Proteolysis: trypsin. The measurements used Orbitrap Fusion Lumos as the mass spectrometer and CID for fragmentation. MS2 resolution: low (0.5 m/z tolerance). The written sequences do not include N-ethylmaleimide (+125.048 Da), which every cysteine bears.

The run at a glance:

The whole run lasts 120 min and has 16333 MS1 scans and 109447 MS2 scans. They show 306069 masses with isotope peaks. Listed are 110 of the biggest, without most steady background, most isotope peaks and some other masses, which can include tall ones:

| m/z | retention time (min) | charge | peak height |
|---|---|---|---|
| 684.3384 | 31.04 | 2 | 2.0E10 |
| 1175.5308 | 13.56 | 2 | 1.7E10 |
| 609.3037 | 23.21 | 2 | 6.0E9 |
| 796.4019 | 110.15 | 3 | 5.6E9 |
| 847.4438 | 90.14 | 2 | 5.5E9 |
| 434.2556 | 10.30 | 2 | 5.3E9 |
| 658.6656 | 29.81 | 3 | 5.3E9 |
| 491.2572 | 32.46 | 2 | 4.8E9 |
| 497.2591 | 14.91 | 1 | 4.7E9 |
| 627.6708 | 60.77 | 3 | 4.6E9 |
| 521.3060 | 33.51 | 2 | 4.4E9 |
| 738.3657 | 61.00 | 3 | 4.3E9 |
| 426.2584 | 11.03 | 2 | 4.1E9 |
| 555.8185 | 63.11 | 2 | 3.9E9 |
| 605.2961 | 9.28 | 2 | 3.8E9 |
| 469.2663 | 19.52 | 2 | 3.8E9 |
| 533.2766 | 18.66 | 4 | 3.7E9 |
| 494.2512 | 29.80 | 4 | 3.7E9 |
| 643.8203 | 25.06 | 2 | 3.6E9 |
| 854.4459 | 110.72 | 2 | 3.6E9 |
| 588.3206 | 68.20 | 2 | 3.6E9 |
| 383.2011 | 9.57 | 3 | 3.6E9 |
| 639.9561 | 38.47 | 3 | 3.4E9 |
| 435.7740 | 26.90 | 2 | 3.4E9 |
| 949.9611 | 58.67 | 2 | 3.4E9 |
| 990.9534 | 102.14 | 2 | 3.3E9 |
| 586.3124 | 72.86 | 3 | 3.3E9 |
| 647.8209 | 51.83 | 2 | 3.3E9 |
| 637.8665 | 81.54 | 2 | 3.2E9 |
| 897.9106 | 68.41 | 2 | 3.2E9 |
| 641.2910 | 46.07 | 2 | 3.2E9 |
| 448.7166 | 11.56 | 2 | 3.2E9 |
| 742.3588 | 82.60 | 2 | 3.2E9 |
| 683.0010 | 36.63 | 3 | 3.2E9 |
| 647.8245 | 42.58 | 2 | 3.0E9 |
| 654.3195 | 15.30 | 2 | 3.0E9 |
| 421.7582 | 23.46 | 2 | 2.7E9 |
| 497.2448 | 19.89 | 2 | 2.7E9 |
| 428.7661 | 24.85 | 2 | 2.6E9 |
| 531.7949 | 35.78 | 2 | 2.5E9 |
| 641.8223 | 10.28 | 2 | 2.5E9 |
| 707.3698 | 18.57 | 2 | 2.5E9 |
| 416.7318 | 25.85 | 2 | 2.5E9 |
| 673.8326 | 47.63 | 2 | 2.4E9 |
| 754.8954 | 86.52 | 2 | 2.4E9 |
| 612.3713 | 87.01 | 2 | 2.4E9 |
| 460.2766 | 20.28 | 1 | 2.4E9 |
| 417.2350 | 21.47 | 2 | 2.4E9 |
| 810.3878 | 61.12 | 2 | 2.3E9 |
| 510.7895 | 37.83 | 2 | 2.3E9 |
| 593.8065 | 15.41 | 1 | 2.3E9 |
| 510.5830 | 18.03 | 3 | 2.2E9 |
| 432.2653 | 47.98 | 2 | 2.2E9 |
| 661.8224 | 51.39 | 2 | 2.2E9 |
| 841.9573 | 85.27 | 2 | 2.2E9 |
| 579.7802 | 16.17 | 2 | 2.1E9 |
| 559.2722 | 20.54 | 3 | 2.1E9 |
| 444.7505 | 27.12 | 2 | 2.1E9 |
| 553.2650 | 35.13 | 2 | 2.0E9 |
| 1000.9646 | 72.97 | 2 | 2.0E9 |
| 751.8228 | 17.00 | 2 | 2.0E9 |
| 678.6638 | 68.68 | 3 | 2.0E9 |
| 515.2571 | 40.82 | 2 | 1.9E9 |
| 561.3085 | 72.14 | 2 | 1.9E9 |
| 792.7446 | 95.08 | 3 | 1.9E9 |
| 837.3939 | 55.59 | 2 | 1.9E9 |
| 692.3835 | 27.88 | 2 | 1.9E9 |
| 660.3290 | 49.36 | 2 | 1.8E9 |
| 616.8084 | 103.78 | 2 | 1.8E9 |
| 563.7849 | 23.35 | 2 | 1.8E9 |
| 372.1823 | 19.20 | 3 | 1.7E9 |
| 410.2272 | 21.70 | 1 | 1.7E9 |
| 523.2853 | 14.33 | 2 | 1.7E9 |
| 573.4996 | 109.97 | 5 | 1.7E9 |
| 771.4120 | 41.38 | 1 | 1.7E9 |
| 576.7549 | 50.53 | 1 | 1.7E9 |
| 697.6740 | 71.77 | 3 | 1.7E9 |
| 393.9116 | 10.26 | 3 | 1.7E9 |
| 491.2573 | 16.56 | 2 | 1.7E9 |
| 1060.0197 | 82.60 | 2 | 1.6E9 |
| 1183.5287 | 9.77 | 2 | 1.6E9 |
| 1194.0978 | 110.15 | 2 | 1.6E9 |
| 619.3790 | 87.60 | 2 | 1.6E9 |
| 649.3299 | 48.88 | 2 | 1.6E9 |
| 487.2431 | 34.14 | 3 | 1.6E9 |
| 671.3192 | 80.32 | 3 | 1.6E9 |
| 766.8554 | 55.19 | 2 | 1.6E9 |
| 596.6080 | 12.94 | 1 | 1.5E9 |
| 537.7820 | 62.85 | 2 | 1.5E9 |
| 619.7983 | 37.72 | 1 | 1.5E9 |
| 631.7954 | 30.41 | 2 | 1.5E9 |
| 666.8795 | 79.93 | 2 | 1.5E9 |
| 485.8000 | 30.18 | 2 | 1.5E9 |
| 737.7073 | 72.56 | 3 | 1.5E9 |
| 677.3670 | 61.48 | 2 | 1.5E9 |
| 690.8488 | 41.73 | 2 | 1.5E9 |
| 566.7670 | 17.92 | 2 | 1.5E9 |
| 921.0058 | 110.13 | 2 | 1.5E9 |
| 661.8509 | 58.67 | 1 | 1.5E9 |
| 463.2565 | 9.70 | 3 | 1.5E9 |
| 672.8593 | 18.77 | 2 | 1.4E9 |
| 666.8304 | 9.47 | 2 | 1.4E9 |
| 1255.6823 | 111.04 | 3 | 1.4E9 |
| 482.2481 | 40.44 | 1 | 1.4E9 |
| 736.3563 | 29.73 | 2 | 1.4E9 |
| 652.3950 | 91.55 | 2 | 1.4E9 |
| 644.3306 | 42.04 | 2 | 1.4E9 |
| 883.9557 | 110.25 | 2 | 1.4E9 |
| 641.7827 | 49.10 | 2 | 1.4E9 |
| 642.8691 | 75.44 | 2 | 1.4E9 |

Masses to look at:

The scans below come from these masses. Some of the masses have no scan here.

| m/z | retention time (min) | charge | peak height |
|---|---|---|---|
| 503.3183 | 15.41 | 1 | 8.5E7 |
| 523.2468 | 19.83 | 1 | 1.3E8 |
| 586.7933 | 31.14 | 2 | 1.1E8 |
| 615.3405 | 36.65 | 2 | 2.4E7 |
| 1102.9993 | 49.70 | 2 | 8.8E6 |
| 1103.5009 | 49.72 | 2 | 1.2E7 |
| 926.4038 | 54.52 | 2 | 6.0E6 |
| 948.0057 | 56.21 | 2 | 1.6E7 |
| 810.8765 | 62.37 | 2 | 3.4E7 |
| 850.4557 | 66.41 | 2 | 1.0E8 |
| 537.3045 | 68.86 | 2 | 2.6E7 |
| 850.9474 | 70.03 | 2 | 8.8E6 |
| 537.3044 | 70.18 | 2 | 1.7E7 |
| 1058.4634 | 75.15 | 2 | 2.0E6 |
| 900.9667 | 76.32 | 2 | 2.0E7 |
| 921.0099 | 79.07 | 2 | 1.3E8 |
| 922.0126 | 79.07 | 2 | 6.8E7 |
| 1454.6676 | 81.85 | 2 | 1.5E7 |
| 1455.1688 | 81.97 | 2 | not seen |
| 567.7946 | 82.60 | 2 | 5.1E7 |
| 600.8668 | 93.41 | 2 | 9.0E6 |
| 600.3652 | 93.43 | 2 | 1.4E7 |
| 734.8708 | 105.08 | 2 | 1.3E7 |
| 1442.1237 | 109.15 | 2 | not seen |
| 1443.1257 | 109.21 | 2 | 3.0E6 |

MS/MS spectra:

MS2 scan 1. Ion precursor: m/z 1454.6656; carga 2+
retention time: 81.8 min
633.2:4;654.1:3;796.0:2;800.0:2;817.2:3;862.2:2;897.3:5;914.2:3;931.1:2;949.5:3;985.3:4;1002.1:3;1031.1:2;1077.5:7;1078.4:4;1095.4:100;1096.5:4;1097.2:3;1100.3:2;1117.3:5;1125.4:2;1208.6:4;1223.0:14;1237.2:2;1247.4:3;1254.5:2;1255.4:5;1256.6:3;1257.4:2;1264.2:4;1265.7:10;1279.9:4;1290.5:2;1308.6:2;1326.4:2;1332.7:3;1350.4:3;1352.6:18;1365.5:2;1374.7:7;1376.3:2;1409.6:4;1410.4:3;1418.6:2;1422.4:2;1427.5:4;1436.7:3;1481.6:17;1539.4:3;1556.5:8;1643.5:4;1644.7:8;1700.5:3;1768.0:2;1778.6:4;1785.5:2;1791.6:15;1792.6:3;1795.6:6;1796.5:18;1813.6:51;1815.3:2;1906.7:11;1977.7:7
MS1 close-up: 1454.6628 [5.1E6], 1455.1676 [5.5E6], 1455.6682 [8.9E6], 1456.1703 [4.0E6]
Peak identities:
y6+	633.2
y8+	897.3
y10+	1095.4
y11+	1208.6
y12+	1265.7
y13+	1352.6
y14+	1481.6
y15+	1644.7
y16+	1791.6
y17+	1906.7
y18+	1977.7
y22++	1223.0
y23++	1279.9
b7+	817.2
b8+	931.1
b10+	1117.3
b12+	1427.5
b13+	1556.5
b14+	1643.5
b15+	1700.5
b16+	1813.6
y10-H2O+	1077.5
b8-NH3+	914.2
b9-NH3+	985.3
b10-NH3+	1100.3
b11-NH3+	1247.4
b12-H2O+	1409.6
b13-NH3+	1539.4
b16-H2O+	1795.6
b16-NH3+	1796.5
y10+ isotope	1096.5
y16+ isotope	1792.6
Ranking:
- YGENPQQNADFYESGIPTTYSIAQSK | 0.99

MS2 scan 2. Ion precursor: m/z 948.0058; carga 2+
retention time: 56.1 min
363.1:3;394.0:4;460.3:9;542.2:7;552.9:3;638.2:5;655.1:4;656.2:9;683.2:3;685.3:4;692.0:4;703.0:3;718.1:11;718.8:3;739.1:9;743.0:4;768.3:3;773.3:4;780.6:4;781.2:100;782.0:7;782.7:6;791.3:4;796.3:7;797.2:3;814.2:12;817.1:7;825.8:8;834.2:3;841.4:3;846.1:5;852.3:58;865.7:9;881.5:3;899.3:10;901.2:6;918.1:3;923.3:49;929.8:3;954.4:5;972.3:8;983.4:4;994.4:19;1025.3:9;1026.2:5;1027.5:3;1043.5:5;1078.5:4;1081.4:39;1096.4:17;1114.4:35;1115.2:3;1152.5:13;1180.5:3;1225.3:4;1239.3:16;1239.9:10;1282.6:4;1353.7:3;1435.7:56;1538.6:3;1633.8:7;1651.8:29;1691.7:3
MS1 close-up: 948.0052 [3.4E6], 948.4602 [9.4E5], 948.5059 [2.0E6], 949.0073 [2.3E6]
Peak identities:
y6+	542.2
y9+	781.2
y10+	852.3
y11+	923.3
y12+	994.4
y13+	1081.4
y14+	1152.5
y15+	1239.3
y17+	1435.7
y17++	718.1
y19++	825.8
b4+	460.3
b6+	656.2
b7+	743.0
b8+	814.2
b9+	901.2
b10+	972.3
b11+	1043.5
b12+	1114.4
b14+	1282.6
b18+	1538.6
b19+	1651.8
b6-H2O+	638.2
b8-H2O+	796.3
b10-H2O+	954.4
b11-H2O+	1025.3
b12-H2O+	1096.4
y9+ isotope	782.0
b12+ isotope	1115.2
Ranking:
- MLSQPVSASAAAPAAGGAIPK | 0.99

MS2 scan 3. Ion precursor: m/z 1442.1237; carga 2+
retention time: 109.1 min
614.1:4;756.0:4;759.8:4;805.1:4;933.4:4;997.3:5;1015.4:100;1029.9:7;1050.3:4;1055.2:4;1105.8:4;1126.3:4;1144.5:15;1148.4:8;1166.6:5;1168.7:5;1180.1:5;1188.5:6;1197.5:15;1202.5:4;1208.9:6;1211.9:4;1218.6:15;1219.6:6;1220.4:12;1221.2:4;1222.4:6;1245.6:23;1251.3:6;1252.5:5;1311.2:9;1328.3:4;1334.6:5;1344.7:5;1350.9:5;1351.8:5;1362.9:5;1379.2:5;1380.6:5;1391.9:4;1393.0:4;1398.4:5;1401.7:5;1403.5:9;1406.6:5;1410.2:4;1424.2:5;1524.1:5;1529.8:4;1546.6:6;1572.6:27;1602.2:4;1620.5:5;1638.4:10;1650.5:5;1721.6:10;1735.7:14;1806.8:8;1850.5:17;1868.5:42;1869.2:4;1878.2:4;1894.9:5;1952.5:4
Peak identities:
y11+	1015.4
y12+	1144.5
y13+	1245.6
y14+	1344.7
y15+	1572.6
y16+	1735.7
y17+	1806.8
y21++	1197.5
b9+	1148.4
b10+	1311.2
b12+	1638.4
b14+	1868.5
y12-H2O+	1126.3
b12-H2O+	1620.5
b13-H2O+	1721.6
b14-H2O+	1850.5
Ranking:
- MTEQPMMCAYCVTEPSAGSDVAAIK | 0.90

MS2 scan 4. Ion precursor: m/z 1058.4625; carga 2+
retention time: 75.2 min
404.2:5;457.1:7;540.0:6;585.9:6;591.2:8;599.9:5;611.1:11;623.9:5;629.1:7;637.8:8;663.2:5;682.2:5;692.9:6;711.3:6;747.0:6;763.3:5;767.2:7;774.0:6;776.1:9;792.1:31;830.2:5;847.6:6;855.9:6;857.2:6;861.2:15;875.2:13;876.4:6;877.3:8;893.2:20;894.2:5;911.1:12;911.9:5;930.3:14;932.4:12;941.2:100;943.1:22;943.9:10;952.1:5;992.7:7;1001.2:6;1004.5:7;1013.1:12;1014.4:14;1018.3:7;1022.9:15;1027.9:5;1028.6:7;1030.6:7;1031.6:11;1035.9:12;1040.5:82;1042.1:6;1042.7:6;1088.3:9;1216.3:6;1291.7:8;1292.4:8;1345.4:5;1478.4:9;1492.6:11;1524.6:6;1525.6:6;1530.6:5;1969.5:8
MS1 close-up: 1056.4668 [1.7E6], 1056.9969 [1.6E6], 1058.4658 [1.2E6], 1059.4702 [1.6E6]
Peak identities:
y3+	404.2
y6+	767.2
y7+	930.3
y8+	1001.2
y9+	1088.3
y10+	1216.3
y11+	1345.4
y12+	1492.6
y14++	893.2
y15++	941.2
y16++	1022.9
b12+	1478.4
y15-H2O++	932.4
Ranking:
- AYPEYFEQSAYESFQEK | 0.99

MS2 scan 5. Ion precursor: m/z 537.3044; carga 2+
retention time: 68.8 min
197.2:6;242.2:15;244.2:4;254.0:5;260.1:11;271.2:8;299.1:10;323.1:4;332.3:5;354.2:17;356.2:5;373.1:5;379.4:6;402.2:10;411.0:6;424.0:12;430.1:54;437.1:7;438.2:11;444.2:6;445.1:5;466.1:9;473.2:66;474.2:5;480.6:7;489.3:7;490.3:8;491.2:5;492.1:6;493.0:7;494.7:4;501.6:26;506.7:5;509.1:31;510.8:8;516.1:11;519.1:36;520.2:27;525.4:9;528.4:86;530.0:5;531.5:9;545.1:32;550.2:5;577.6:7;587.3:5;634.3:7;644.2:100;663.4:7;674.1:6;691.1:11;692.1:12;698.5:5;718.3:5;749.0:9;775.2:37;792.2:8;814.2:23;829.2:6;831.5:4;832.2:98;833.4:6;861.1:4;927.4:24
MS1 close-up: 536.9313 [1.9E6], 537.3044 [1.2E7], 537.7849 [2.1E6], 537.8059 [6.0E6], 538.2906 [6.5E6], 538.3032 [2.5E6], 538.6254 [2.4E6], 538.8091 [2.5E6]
Peak identities:
y2+	260.1
y3+	373.1
y4+	430.1
y5+	545.1
y6+	644.2
y7+	775.2
y8+	832.2
y9++	473.2
y10++	501.6
b4+	299.1
b9+	814.2
b10+	927.4
y3-NH3+	356.2
b3+ or y2-H2O+	242.2
precursor-H2O++	528.4
y8+ isotope	833.4
Ranking:
- AGIGMVDGILK | 0.99

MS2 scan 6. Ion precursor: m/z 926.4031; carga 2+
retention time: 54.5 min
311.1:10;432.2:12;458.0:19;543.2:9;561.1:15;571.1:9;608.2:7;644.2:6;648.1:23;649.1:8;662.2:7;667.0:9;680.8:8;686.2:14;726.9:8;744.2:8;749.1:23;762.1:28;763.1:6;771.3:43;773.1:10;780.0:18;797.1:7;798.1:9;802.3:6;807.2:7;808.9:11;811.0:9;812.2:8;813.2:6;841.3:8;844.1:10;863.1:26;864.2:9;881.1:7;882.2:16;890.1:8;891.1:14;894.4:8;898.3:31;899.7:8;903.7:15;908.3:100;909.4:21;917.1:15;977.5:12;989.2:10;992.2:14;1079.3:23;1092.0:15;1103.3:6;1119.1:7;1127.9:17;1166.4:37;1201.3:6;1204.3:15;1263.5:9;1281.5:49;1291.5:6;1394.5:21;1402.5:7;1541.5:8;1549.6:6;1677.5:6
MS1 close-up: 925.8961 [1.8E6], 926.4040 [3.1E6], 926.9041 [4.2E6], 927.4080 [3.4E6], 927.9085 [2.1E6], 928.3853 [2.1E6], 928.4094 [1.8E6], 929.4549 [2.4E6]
Peak identities: none
Ranking: not identified

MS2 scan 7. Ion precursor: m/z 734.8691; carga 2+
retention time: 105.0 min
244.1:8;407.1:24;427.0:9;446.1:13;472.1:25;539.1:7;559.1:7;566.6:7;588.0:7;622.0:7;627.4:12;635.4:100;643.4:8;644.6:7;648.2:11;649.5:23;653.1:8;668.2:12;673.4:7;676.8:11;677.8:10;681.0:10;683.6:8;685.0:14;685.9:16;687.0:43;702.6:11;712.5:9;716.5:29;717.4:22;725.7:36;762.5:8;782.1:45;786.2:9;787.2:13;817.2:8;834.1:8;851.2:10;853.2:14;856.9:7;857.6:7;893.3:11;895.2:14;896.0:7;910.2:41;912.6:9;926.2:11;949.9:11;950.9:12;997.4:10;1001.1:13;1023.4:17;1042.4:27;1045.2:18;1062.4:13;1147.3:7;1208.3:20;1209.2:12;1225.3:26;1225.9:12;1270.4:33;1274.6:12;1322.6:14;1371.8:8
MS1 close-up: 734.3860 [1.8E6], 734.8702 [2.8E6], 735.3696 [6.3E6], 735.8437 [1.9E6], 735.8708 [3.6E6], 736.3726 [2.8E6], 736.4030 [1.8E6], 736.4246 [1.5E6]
Peak identities:
y4+	472.1
y5+	635.4
y6+	782.1
y7+	853.2
y7++	427.0
y8+	910.2
y9+	1023.4
b3+	446.1
b4+	559.1
b6+	687.0
b7+	834.1
b8+	997.4
y8-NH3+	893.3
b7-NH3+	817.2
a5+	588.0
precursor-H2O++	725.7
Ranking:
- WMQLGAFYPLSR | 0.50

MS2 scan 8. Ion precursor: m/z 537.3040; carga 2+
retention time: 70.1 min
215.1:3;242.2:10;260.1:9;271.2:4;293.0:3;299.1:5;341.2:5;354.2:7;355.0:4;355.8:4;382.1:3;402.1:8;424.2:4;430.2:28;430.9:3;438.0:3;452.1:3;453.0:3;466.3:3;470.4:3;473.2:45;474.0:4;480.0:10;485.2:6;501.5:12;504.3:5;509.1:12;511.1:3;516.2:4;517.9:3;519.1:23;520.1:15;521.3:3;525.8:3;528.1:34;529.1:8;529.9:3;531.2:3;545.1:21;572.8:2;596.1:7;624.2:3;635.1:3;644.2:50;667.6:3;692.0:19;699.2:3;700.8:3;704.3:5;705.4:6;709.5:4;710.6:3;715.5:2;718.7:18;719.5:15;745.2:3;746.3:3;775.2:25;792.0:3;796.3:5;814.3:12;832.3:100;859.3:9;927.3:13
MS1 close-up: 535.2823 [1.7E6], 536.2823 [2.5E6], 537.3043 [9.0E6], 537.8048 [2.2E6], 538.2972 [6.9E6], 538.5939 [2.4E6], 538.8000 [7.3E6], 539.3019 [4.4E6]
Same precursor as scan 5. Shared peaks include scan 5's b10+, y2+, y4+, y5+, y7+, y8+, y9++ and y10++.
Peak identities:
y2+	260.1
y4+	430.2
y5+	545.1
y7+	775.2
y8+	832.3
y9++	473.2
y10++	501.5
b4+	299.1
b9+	814.3
b10+	927.3
b6-H2O+	511.1
b9-H2O+	796.3
b3+ or y2-H2O+	242.2
y6+ or b7+	644.2
precursor-H2O++	528.1
Ranking:
- AGIGMVDGILK | 0.99

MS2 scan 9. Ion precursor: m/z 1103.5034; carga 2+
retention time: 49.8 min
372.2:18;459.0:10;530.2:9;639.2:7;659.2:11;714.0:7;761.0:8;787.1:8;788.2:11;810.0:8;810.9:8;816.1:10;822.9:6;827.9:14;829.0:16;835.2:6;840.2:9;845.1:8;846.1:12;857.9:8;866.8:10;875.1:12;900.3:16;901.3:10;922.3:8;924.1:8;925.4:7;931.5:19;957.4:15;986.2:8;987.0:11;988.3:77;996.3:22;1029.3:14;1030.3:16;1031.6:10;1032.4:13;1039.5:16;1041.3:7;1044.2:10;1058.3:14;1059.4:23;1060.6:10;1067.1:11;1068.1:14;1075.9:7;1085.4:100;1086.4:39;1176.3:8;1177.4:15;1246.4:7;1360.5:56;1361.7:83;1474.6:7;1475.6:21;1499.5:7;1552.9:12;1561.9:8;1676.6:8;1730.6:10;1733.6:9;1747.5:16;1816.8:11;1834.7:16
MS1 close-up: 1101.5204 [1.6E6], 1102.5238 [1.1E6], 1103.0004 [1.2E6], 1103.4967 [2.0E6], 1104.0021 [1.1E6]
Peak identities:
y3+	372.2
y4+	459.0
y6+	659.2
y7+	787.1
y8+	900.3
y9+	1029.3
y10+	1176.3
y12+	1360.5
y13+	1474.6
y16+	1733.6
y18++	996.3
b8+	846.1
b10+	1030.3
b11+	1177.4
b16+	1747.5
b17+	1834.7
y11-NH3+	1246.4
b7-H2O+	714.0
b8-NH3+	829.0
b9-H2O+	925.4
b16-NH3+	1730.6
y5+ or b5+	530.2
y8+ isotope	901.3
Ranking:
- DVEEGN[+0.9840]SNPSFELQEASPQK | 0.45
- DVEEGNSNPSFELQEASPQK via the M+1 peak | 0.25
- DVEEGNSN[+0.9840]PSFELQEASPQK | 0.15

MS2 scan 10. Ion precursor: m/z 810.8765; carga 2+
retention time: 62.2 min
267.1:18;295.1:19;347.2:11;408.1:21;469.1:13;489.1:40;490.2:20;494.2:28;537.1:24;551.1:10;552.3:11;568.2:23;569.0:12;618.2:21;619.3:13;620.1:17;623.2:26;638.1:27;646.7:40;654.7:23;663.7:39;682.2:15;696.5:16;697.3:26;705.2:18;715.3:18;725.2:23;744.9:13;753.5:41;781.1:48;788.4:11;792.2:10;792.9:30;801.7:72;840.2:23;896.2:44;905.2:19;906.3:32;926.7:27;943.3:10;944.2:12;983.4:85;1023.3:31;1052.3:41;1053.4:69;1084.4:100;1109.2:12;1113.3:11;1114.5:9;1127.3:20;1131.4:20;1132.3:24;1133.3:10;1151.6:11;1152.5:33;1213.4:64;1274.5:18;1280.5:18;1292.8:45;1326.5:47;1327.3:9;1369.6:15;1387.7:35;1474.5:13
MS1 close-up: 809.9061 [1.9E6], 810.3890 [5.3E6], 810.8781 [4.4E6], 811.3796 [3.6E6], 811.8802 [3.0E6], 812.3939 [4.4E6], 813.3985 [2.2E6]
Peak identities:
y3+	347.2
y4+	494.2
y5+	623.2
y7+	781.1
y8+	896.2
y9+	983.4
y10+	1084.4
y11+	1213.4
y12+	1326.5
y12++	663.7
b2+	295.1
b3+	408.1
b4+	537.1
b5+	638.1
b6+	725.2
b7+	840.2
b10+	1127.3
b11+	1274.5
b12+	1387.7
b13+	1474.5
b5-H2O+	620.1
b10-H2O+	1109.2
a2+	267.1
a6+	697.3
precursor-H2O++	801.7
Ranking:
- MYLETSDGTEFISK | 0.99

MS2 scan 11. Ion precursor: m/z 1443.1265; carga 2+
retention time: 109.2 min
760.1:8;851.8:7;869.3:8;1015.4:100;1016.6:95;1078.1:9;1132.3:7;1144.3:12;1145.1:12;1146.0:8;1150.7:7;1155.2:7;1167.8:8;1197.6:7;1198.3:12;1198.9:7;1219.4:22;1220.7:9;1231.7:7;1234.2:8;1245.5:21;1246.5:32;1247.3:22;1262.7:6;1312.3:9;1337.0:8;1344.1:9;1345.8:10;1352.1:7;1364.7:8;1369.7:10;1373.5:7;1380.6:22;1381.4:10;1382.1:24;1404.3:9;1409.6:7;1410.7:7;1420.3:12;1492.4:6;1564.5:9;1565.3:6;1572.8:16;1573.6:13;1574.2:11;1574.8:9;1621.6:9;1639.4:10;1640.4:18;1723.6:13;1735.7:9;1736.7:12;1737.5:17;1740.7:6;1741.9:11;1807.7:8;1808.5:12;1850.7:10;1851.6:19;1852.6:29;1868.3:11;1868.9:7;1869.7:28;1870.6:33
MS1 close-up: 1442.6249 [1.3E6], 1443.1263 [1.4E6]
Peak identities:
y11+	1015.4
y12+	1144.3
y13+	1245.5
y15+	1572.8
y16+	1735.7
y21++	1197.6
b8+	1078.1
b10+	1312.3
b12+	1639.4
b13+	1740.7
b14+	1869.7
b9-NH3+	1132.3
b12-H2O+	1621.6
b13-NH3+	1723.6
b14-H2O+	1851.6
b14-NH3+	1852.6
y16+ isotope	1736.7
b14+ isotope	1870.6
Ranking:
- MTEQ[+0.9840]PMMCAYCVTEPSAGSDVAAIK via the M+1 peak | 0.65
- MTEQPMMCAYCVTEPSAGSDVAAIK via the M+2 peak | 0.20

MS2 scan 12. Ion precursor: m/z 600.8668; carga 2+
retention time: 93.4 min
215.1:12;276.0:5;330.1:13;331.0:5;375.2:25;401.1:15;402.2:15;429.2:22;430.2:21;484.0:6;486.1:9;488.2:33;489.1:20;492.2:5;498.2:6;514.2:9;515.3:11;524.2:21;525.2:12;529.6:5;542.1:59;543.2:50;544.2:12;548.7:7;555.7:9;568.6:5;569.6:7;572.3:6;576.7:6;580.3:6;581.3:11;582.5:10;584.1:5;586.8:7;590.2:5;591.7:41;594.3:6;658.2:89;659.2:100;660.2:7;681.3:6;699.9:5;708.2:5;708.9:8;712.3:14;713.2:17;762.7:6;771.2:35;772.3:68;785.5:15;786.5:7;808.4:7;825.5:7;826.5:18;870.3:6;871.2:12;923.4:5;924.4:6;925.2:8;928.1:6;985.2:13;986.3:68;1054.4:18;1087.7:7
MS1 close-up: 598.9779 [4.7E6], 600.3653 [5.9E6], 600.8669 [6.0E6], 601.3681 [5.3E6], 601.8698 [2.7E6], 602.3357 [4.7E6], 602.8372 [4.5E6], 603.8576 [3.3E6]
Peak identities:
y2+	276.0
y3+	375.2
y4+	488.2
y6+	658.2
y7+	771.2
y8+	870.3
b2+	215.1
b3+	330.1
b4+	429.2
b5+	542.1
b7+	712.3
b8+	825.5
b9+	924.4
b5-H2O+	524.2
b6-H2O+	581.3
a4+	401.1
precursor-H2O++	591.7
Ranking:
- LTDVLGIIVEK via the M+1 peak | 0.99

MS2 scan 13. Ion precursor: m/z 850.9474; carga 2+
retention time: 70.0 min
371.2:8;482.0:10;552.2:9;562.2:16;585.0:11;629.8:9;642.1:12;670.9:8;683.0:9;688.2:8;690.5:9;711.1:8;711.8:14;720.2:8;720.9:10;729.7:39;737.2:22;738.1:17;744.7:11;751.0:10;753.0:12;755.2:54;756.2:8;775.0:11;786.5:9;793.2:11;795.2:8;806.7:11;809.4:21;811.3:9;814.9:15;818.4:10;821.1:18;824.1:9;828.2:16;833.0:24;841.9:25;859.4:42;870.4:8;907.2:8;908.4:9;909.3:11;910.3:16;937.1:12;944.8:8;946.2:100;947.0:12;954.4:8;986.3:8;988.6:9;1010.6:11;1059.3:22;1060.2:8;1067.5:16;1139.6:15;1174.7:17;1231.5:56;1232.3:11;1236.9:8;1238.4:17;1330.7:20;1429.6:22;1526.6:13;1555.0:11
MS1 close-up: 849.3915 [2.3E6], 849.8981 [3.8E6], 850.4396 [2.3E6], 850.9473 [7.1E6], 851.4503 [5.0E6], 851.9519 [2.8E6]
Peak identities:
y6+	562.2
y9+	859.4
y10+	946.2
y11+	1059.3
y12+	1174.7
y13+	1231.5
y14+	1330.7
y15++	729.7
b3+	371.2
b6+	642.1
b7+	755.2
b11+	1139.6
b12+	1238.4
b7-H2O+	737.2
precursor-H2O++	841.9
b7+ isotope	756.2
y10+ isotope	947.0
y11+ isotope	1060.2
y13+ isotope	1232.3
Ranking:
- IQ[+0.9840]QVGDISPTVVAGGMK | 0.90
- IQQ[+0.9840]VGDISPTVVAGGMK | 0.10

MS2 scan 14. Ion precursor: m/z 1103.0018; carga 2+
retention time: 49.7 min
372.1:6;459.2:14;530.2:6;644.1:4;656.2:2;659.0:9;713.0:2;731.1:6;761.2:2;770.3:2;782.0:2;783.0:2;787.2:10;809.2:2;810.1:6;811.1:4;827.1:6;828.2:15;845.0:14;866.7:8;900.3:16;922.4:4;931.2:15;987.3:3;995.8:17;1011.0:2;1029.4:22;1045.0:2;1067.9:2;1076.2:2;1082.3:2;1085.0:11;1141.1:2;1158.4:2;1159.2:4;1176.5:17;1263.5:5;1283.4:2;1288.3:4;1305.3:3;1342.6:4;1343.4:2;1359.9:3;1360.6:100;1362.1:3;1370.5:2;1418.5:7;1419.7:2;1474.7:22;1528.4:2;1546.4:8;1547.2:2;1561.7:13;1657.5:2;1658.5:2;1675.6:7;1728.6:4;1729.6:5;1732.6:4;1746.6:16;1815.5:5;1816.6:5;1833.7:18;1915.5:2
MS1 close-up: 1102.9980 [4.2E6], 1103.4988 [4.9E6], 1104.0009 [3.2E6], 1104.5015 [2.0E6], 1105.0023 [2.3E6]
Peak identities:
y3+	372.1
y4+	459.2
y6+	659.0
y7+	787.2
y8+	900.3
y9+	1029.4
y10+	1176.5
y11+	1263.5
y12+	1360.6
y13+	1474.7
y14+	1561.7
y16+	1732.6
y16++	866.7
y17++	931.2
y18++	995.8
b6+	644.1
b7+	731.1
b8+	845.0
b12+	1305.3
b13+	1418.5
b14+	1546.4
b16+	1746.6
b17+	1833.7
y7-NH3+	770.3
y12-H2O+	1342.6
y17-H2O++	922.4
b7-H2O+	713.0
b8-H2O+	827.1
b8-NH3+	828.2
b12-NH3+	1288.3
b16-H2O+	1728.6
b16-NH3+	1729.6
b17-H2O+	1815.5
Ranking:
- DVEEGNSNPSFELQEASPQK | 0.99

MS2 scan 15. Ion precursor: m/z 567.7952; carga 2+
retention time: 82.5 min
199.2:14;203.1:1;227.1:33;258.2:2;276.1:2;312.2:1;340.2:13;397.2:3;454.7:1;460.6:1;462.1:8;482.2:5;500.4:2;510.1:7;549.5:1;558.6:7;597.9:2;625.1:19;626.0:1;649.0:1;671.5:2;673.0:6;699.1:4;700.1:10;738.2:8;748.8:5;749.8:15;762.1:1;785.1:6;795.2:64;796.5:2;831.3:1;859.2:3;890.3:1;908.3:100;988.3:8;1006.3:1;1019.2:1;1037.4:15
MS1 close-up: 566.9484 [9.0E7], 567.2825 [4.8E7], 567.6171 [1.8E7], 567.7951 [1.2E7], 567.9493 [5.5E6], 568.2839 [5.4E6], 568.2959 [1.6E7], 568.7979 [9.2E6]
Peak identities:
y2+	276.1
y3+	462.1
y4+	625.1
y5+	738.2
y6+	795.2
y7+	908.3
y8+	1037.4
b2+	227.1
b3+	340.2
b4+	397.2
b5+	510.1
b6+	673.0
b7+	859.2
b8+	988.3
a2+	199.2
a5+	482.2
precursor-H2O++	558.6
y4+ isotope	626.0
Ranking:
- PEIGLYWEK | 0.99

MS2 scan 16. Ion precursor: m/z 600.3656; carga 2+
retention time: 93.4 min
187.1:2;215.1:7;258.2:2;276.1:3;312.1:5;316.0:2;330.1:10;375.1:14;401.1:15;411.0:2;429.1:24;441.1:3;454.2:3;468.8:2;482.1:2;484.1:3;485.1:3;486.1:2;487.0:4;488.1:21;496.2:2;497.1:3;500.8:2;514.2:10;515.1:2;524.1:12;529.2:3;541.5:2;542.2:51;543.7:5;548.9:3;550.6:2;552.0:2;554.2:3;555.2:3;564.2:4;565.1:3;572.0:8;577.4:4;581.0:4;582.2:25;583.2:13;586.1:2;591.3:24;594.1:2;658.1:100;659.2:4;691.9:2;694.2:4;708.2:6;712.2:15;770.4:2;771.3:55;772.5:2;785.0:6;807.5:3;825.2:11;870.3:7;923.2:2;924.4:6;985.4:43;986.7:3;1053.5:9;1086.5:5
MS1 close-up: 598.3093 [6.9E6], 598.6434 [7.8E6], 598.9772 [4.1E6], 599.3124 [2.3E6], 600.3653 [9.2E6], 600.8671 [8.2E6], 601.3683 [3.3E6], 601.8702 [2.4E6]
Peak identities:
y2+	276.1
y3+	375.1
y4+	488.1
y6+	658.1
y7+	771.3
y8+	870.3
y9+	985.4
y10+	1086.5
y10++	543.7
b2+	215.1
b3+	330.1
b4+	429.1
b5+	542.2
b7+	712.2
b8+	825.2
b9+	924.4
b10+	1053.5
b3-H2O+	312.1
b4-H2O+	411.0
b5-H2O+	524.1
b7-H2O+	694.2
b8-H2O+	807.5
a2+	187.1
a4+	401.1
a5+	514.2
precursor-H2O++	591.3
y6+ isotope	659.2
y7+ isotope	772.5
Ranking:
- LTDVLGIIVEK | 0.99

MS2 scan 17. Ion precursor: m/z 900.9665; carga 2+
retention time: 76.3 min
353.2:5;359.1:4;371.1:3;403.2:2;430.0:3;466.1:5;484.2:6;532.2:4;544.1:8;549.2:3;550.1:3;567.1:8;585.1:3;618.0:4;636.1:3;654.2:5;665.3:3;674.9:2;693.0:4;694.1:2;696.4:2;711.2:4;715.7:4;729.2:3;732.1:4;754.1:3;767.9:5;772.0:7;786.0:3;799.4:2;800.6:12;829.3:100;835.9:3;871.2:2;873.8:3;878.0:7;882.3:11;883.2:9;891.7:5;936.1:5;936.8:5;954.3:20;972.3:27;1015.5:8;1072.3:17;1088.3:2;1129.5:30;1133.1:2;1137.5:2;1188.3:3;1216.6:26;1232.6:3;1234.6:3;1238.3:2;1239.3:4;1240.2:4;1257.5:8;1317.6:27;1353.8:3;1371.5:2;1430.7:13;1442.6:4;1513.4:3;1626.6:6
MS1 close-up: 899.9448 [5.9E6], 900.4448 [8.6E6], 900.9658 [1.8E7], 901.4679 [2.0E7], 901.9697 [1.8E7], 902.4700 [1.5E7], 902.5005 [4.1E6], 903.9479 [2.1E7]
Peak identities:
y3+	359.1
y4+	430.0
y5+	544.1
y7+	732.1
y8+	829.3
y11+	1072.3
y12+	1129.5
y14+	1317.6
y15+	1430.7
y15++	715.7
y17++	800.6
b4+	371.1
b5+	484.2
b6+	585.1
b8+	729.2
b11+	972.3
b14+	1257.5
b15+	1371.5
b16+	1442.6
b17+	1513.4
b18+	1626.6
y9-H2O+	882.3
b4-H2O+	353.2
b5-H2O+	466.1
b6-H2O+	567.1
b7-H2O+	654.2
b8-H2O+	711.2
b11-H2O+	954.3
Ranking:
- SIGILTSGGDAPGMNAAIR | 0.99

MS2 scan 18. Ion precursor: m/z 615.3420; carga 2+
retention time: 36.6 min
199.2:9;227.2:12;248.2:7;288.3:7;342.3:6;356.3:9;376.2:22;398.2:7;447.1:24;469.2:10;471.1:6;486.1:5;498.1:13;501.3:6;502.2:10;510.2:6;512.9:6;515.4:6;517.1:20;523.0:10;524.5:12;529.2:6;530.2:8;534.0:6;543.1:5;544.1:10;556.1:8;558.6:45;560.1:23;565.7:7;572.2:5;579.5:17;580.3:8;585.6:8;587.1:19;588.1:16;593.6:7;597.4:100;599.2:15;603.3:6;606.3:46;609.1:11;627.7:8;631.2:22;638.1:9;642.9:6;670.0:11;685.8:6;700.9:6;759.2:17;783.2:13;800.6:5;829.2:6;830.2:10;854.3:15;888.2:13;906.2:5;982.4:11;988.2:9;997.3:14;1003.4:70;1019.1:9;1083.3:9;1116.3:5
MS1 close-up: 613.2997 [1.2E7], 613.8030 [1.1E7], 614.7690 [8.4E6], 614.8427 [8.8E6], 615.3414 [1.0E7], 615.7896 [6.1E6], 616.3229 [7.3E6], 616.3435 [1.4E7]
Peak identities:
y2+	248.2
y4+	376.2
y5+	447.1
y6+	560.1
y7+	631.2
y8+	759.2
y9+	888.2
y10+	1003.4
y10++	502.2
y11+	1116.3
y11++	558.6
b2+	227.2
b3+	342.3
b4+	471.1
b5+	599.2
b7+	783.2
b8+	854.3
b10+	982.4
b11+	1083.3
y6-NH3+	543.1
a2+	199.2
precursor-H2O++	606.3
Ranking:
- ILDEQAIAGATK | 0.99

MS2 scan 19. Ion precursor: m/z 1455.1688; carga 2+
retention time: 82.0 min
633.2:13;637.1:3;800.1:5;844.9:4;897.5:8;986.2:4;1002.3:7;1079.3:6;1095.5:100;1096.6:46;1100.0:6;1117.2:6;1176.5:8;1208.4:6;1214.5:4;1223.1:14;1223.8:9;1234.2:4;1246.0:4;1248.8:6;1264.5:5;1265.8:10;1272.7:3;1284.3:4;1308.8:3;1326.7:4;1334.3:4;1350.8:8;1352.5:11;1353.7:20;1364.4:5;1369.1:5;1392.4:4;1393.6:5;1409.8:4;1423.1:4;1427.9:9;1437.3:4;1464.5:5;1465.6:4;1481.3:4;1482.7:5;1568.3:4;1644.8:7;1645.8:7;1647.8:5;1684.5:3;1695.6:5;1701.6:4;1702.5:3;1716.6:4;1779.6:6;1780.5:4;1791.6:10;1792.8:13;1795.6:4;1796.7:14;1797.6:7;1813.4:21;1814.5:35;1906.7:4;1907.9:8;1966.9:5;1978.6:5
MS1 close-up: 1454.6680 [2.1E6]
Peak identities:
y6+	633.2
y8+	897.5
y10+	1095.5
y11+	1208.4
y12+	1265.8
y13+	1352.5
y15+	1644.8
y16+	1791.6
y17+	1906.7
y22++	1223.1
b9+	1002.3
b10+	1117.2
b11+	1264.5
b16+	1813.4
b7-NH3+	800.1
b16-H2O+	1795.6
b16-NH3+	1796.7
y10+ isotope	1096.6
y15+ isotope	1645.8
b16-NH3+ isotope	1797.6
Ranking:
- YGENPQQNADFYESGIPTTYSIAQSK via the M+1 peak | 0.90

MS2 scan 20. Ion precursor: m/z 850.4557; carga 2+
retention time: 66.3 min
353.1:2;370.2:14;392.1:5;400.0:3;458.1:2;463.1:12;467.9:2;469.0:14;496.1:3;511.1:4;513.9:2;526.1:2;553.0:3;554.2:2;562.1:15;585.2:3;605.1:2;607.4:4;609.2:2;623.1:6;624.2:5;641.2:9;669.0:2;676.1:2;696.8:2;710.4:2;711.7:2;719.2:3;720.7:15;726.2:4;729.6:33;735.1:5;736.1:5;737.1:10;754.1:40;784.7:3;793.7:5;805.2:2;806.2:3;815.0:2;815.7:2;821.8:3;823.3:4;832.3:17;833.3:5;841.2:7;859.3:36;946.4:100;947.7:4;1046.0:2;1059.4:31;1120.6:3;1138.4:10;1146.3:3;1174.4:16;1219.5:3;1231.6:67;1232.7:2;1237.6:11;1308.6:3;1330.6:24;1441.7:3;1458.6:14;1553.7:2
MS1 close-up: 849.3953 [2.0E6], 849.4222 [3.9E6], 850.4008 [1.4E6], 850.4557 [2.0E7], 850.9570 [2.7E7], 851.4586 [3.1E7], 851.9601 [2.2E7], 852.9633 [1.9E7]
Compared with scan 13, the neutral mass is about 0.98 Da lighter. Recurring here: that scan's y6+, y9+, y10+, y11+, y12+, y13+, y14+ and y15++.
Peak identities:
y4+	392.1
y5+	463.1
y6+	562.1
y9+	859.3
y10+	946.4
y11+	1059.4
y12+	1174.4
y13+	1231.6
y14+	1330.6
y15+	1458.6
y15++	729.6
y16++	793.7
b3+	370.2
b4+	469.0
b5+	526.1
b6+	641.2
b7+	754.1
b11+	1138.4
b12+	1237.6
b13+	1308.6
b16+	1553.7
y15-H2O++	720.7
b3-NH3+	353.1
b6-H2O+	623.1
b7-NH3+	737.1
b8-H2O+	823.3
b11-H2O+	1120.6
b12-H2O+	1219.5
a7+	726.2
y13+ isotope	1232.7
Ranking:
- IQQVGDISPTVVAGGMK | 0.99

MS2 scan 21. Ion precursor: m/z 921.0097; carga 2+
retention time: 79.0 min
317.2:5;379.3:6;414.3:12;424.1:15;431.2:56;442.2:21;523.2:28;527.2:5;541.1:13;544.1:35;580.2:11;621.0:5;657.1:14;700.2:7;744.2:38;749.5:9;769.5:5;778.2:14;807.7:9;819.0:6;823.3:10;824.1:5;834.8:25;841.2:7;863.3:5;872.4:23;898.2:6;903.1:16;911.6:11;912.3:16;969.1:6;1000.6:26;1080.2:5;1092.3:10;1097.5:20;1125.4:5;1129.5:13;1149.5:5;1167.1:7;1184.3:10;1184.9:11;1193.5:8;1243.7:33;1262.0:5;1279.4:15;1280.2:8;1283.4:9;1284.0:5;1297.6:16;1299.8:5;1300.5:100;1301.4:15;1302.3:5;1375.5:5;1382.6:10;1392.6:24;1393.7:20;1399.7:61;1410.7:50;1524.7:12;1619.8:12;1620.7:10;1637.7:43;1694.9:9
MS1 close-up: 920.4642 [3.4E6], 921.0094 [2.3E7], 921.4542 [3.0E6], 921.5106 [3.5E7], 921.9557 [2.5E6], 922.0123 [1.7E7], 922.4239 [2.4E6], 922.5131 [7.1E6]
Peak identities:
y3+	317.2
y4+	431.2
y5+	544.1
y6+	657.1
y7+	744.2
y8+	872.4
y9+	1000.6
y10+	1129.5
y11+	1243.7
y12+	1300.5
y13+	1399.7
y15++	778.2
y16++	834.8
b5+	442.2
b6+	541.1
b9+	841.2
b11+	1097.5
b12+	1184.3
b13+	1297.6
b14+	1410.7
b15+	1524.7
b16+	1637.7
b17+	1694.9
y5-NH3+	527.2
y15-H2O++	769.5
b5-H2O+	424.1
b6-H2O+	523.2
b7-H2O+	580.2
b9-H2O+	823.3
b14-H2O+	1392.6
b16-H2O+	1619.8
a5+ or y4-NH3+	414.3
y13-NH3+ or a14+	1382.6
b9-H2O+ isotope	824.1
y12+ isotope	1301.4
b16-H2O+ isotope	1620.7
Ranking:
- ATIGVVGNEQQSLINLGK | 0.99

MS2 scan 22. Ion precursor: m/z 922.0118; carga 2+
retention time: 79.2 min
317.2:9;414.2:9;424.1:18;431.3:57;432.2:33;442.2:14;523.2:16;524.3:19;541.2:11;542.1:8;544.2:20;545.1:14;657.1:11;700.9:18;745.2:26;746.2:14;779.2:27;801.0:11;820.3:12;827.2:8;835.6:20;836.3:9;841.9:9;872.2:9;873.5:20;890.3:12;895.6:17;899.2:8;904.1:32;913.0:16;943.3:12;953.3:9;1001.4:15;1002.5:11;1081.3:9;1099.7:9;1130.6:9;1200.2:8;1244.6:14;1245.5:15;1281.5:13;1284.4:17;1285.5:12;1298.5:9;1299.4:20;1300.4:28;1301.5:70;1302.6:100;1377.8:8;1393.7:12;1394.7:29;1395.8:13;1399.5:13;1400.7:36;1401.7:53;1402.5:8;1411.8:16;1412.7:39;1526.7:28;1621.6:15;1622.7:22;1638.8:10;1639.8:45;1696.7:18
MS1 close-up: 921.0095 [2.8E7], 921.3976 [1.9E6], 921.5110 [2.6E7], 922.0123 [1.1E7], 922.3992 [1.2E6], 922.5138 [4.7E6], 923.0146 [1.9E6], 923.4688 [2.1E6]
Peak identities:
y3+	317.2
y4+	431.3
y8+	873.5
y9+	1001.4
y10+	1130.6
y11+	1244.6
y12+	1301.5
y13+	1400.7
y13++	700.9
y16++	835.6
b5+	442.2
b6+	541.2
b13+	1298.5
b14+	1411.8
b16+	1638.8
b6-H2O+	523.2
b14-H2O+	1393.7
b14-NH3+	1394.7
y4-NH3+ or a5+	414.2
y9+ isotope	1002.5
b14-NH3+ isotope	1395.8
Ranking:
- ATIGVVGNEQQ[+0.9840]SLINLGK via the M+1 peak | 0.50
- ATIGVVGNEQ[+0.9840]QSLINLGK via the M+1 peak | 0.25

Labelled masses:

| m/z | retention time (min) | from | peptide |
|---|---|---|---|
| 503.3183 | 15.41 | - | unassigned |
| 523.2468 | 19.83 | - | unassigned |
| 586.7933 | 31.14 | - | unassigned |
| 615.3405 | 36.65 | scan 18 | ILDEQAIAGATK |
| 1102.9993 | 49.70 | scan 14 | DVEEGNSNPSFELQEASPQK |
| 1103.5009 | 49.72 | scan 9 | DVEEGN[+0.9840]SNPSFELQEASPQK (uncertain) |
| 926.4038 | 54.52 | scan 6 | unassigned |
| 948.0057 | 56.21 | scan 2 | MLSQPVSASAAAPAAGGAIPK |
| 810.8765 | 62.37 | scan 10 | MYLETSDGTEFISK |
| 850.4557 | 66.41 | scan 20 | IQQVGDISPTVVAGGMK |
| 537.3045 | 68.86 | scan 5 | AGIGMVDGILK |
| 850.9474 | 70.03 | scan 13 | IQ[+0.9840]QVGDISPTVVAGGMK (site uncertain) |
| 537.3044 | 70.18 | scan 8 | AGIGMVDGILK |
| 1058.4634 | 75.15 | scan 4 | AYPEYFEQSAYESFQEK |
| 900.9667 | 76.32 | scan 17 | SIGILTSGGDAPGMNAAIR |
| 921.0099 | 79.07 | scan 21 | ATIGVVGNEQQSLINLGK |
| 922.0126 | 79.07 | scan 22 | ATIGVVGNEQQ[+0.9840]SLINLGK via the M+1 peak (uncertain) |
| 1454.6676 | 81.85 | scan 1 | YGENPQQNADFYESGIPTTYSIAQSK |
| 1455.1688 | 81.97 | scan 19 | YGENPQQNADFYESGIPTTYSIAQSK via the M+1 peak |
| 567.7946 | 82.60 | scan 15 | PEIGLYWEK |
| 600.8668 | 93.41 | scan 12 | LTDVLGIIVEK via the M+1 peak |
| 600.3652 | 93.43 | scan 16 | LTDVLGIIVEK |
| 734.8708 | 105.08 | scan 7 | WMQLGAFYPLSR (only a guess) |
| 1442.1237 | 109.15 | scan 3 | MTEQPMMCAYCVTEPSAGSDVAAIK |
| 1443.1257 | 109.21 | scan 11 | MTEQ[+0.9840]PMMCAYCVTEPSAGSDVAAIK via the M+1 peak (uncertain) |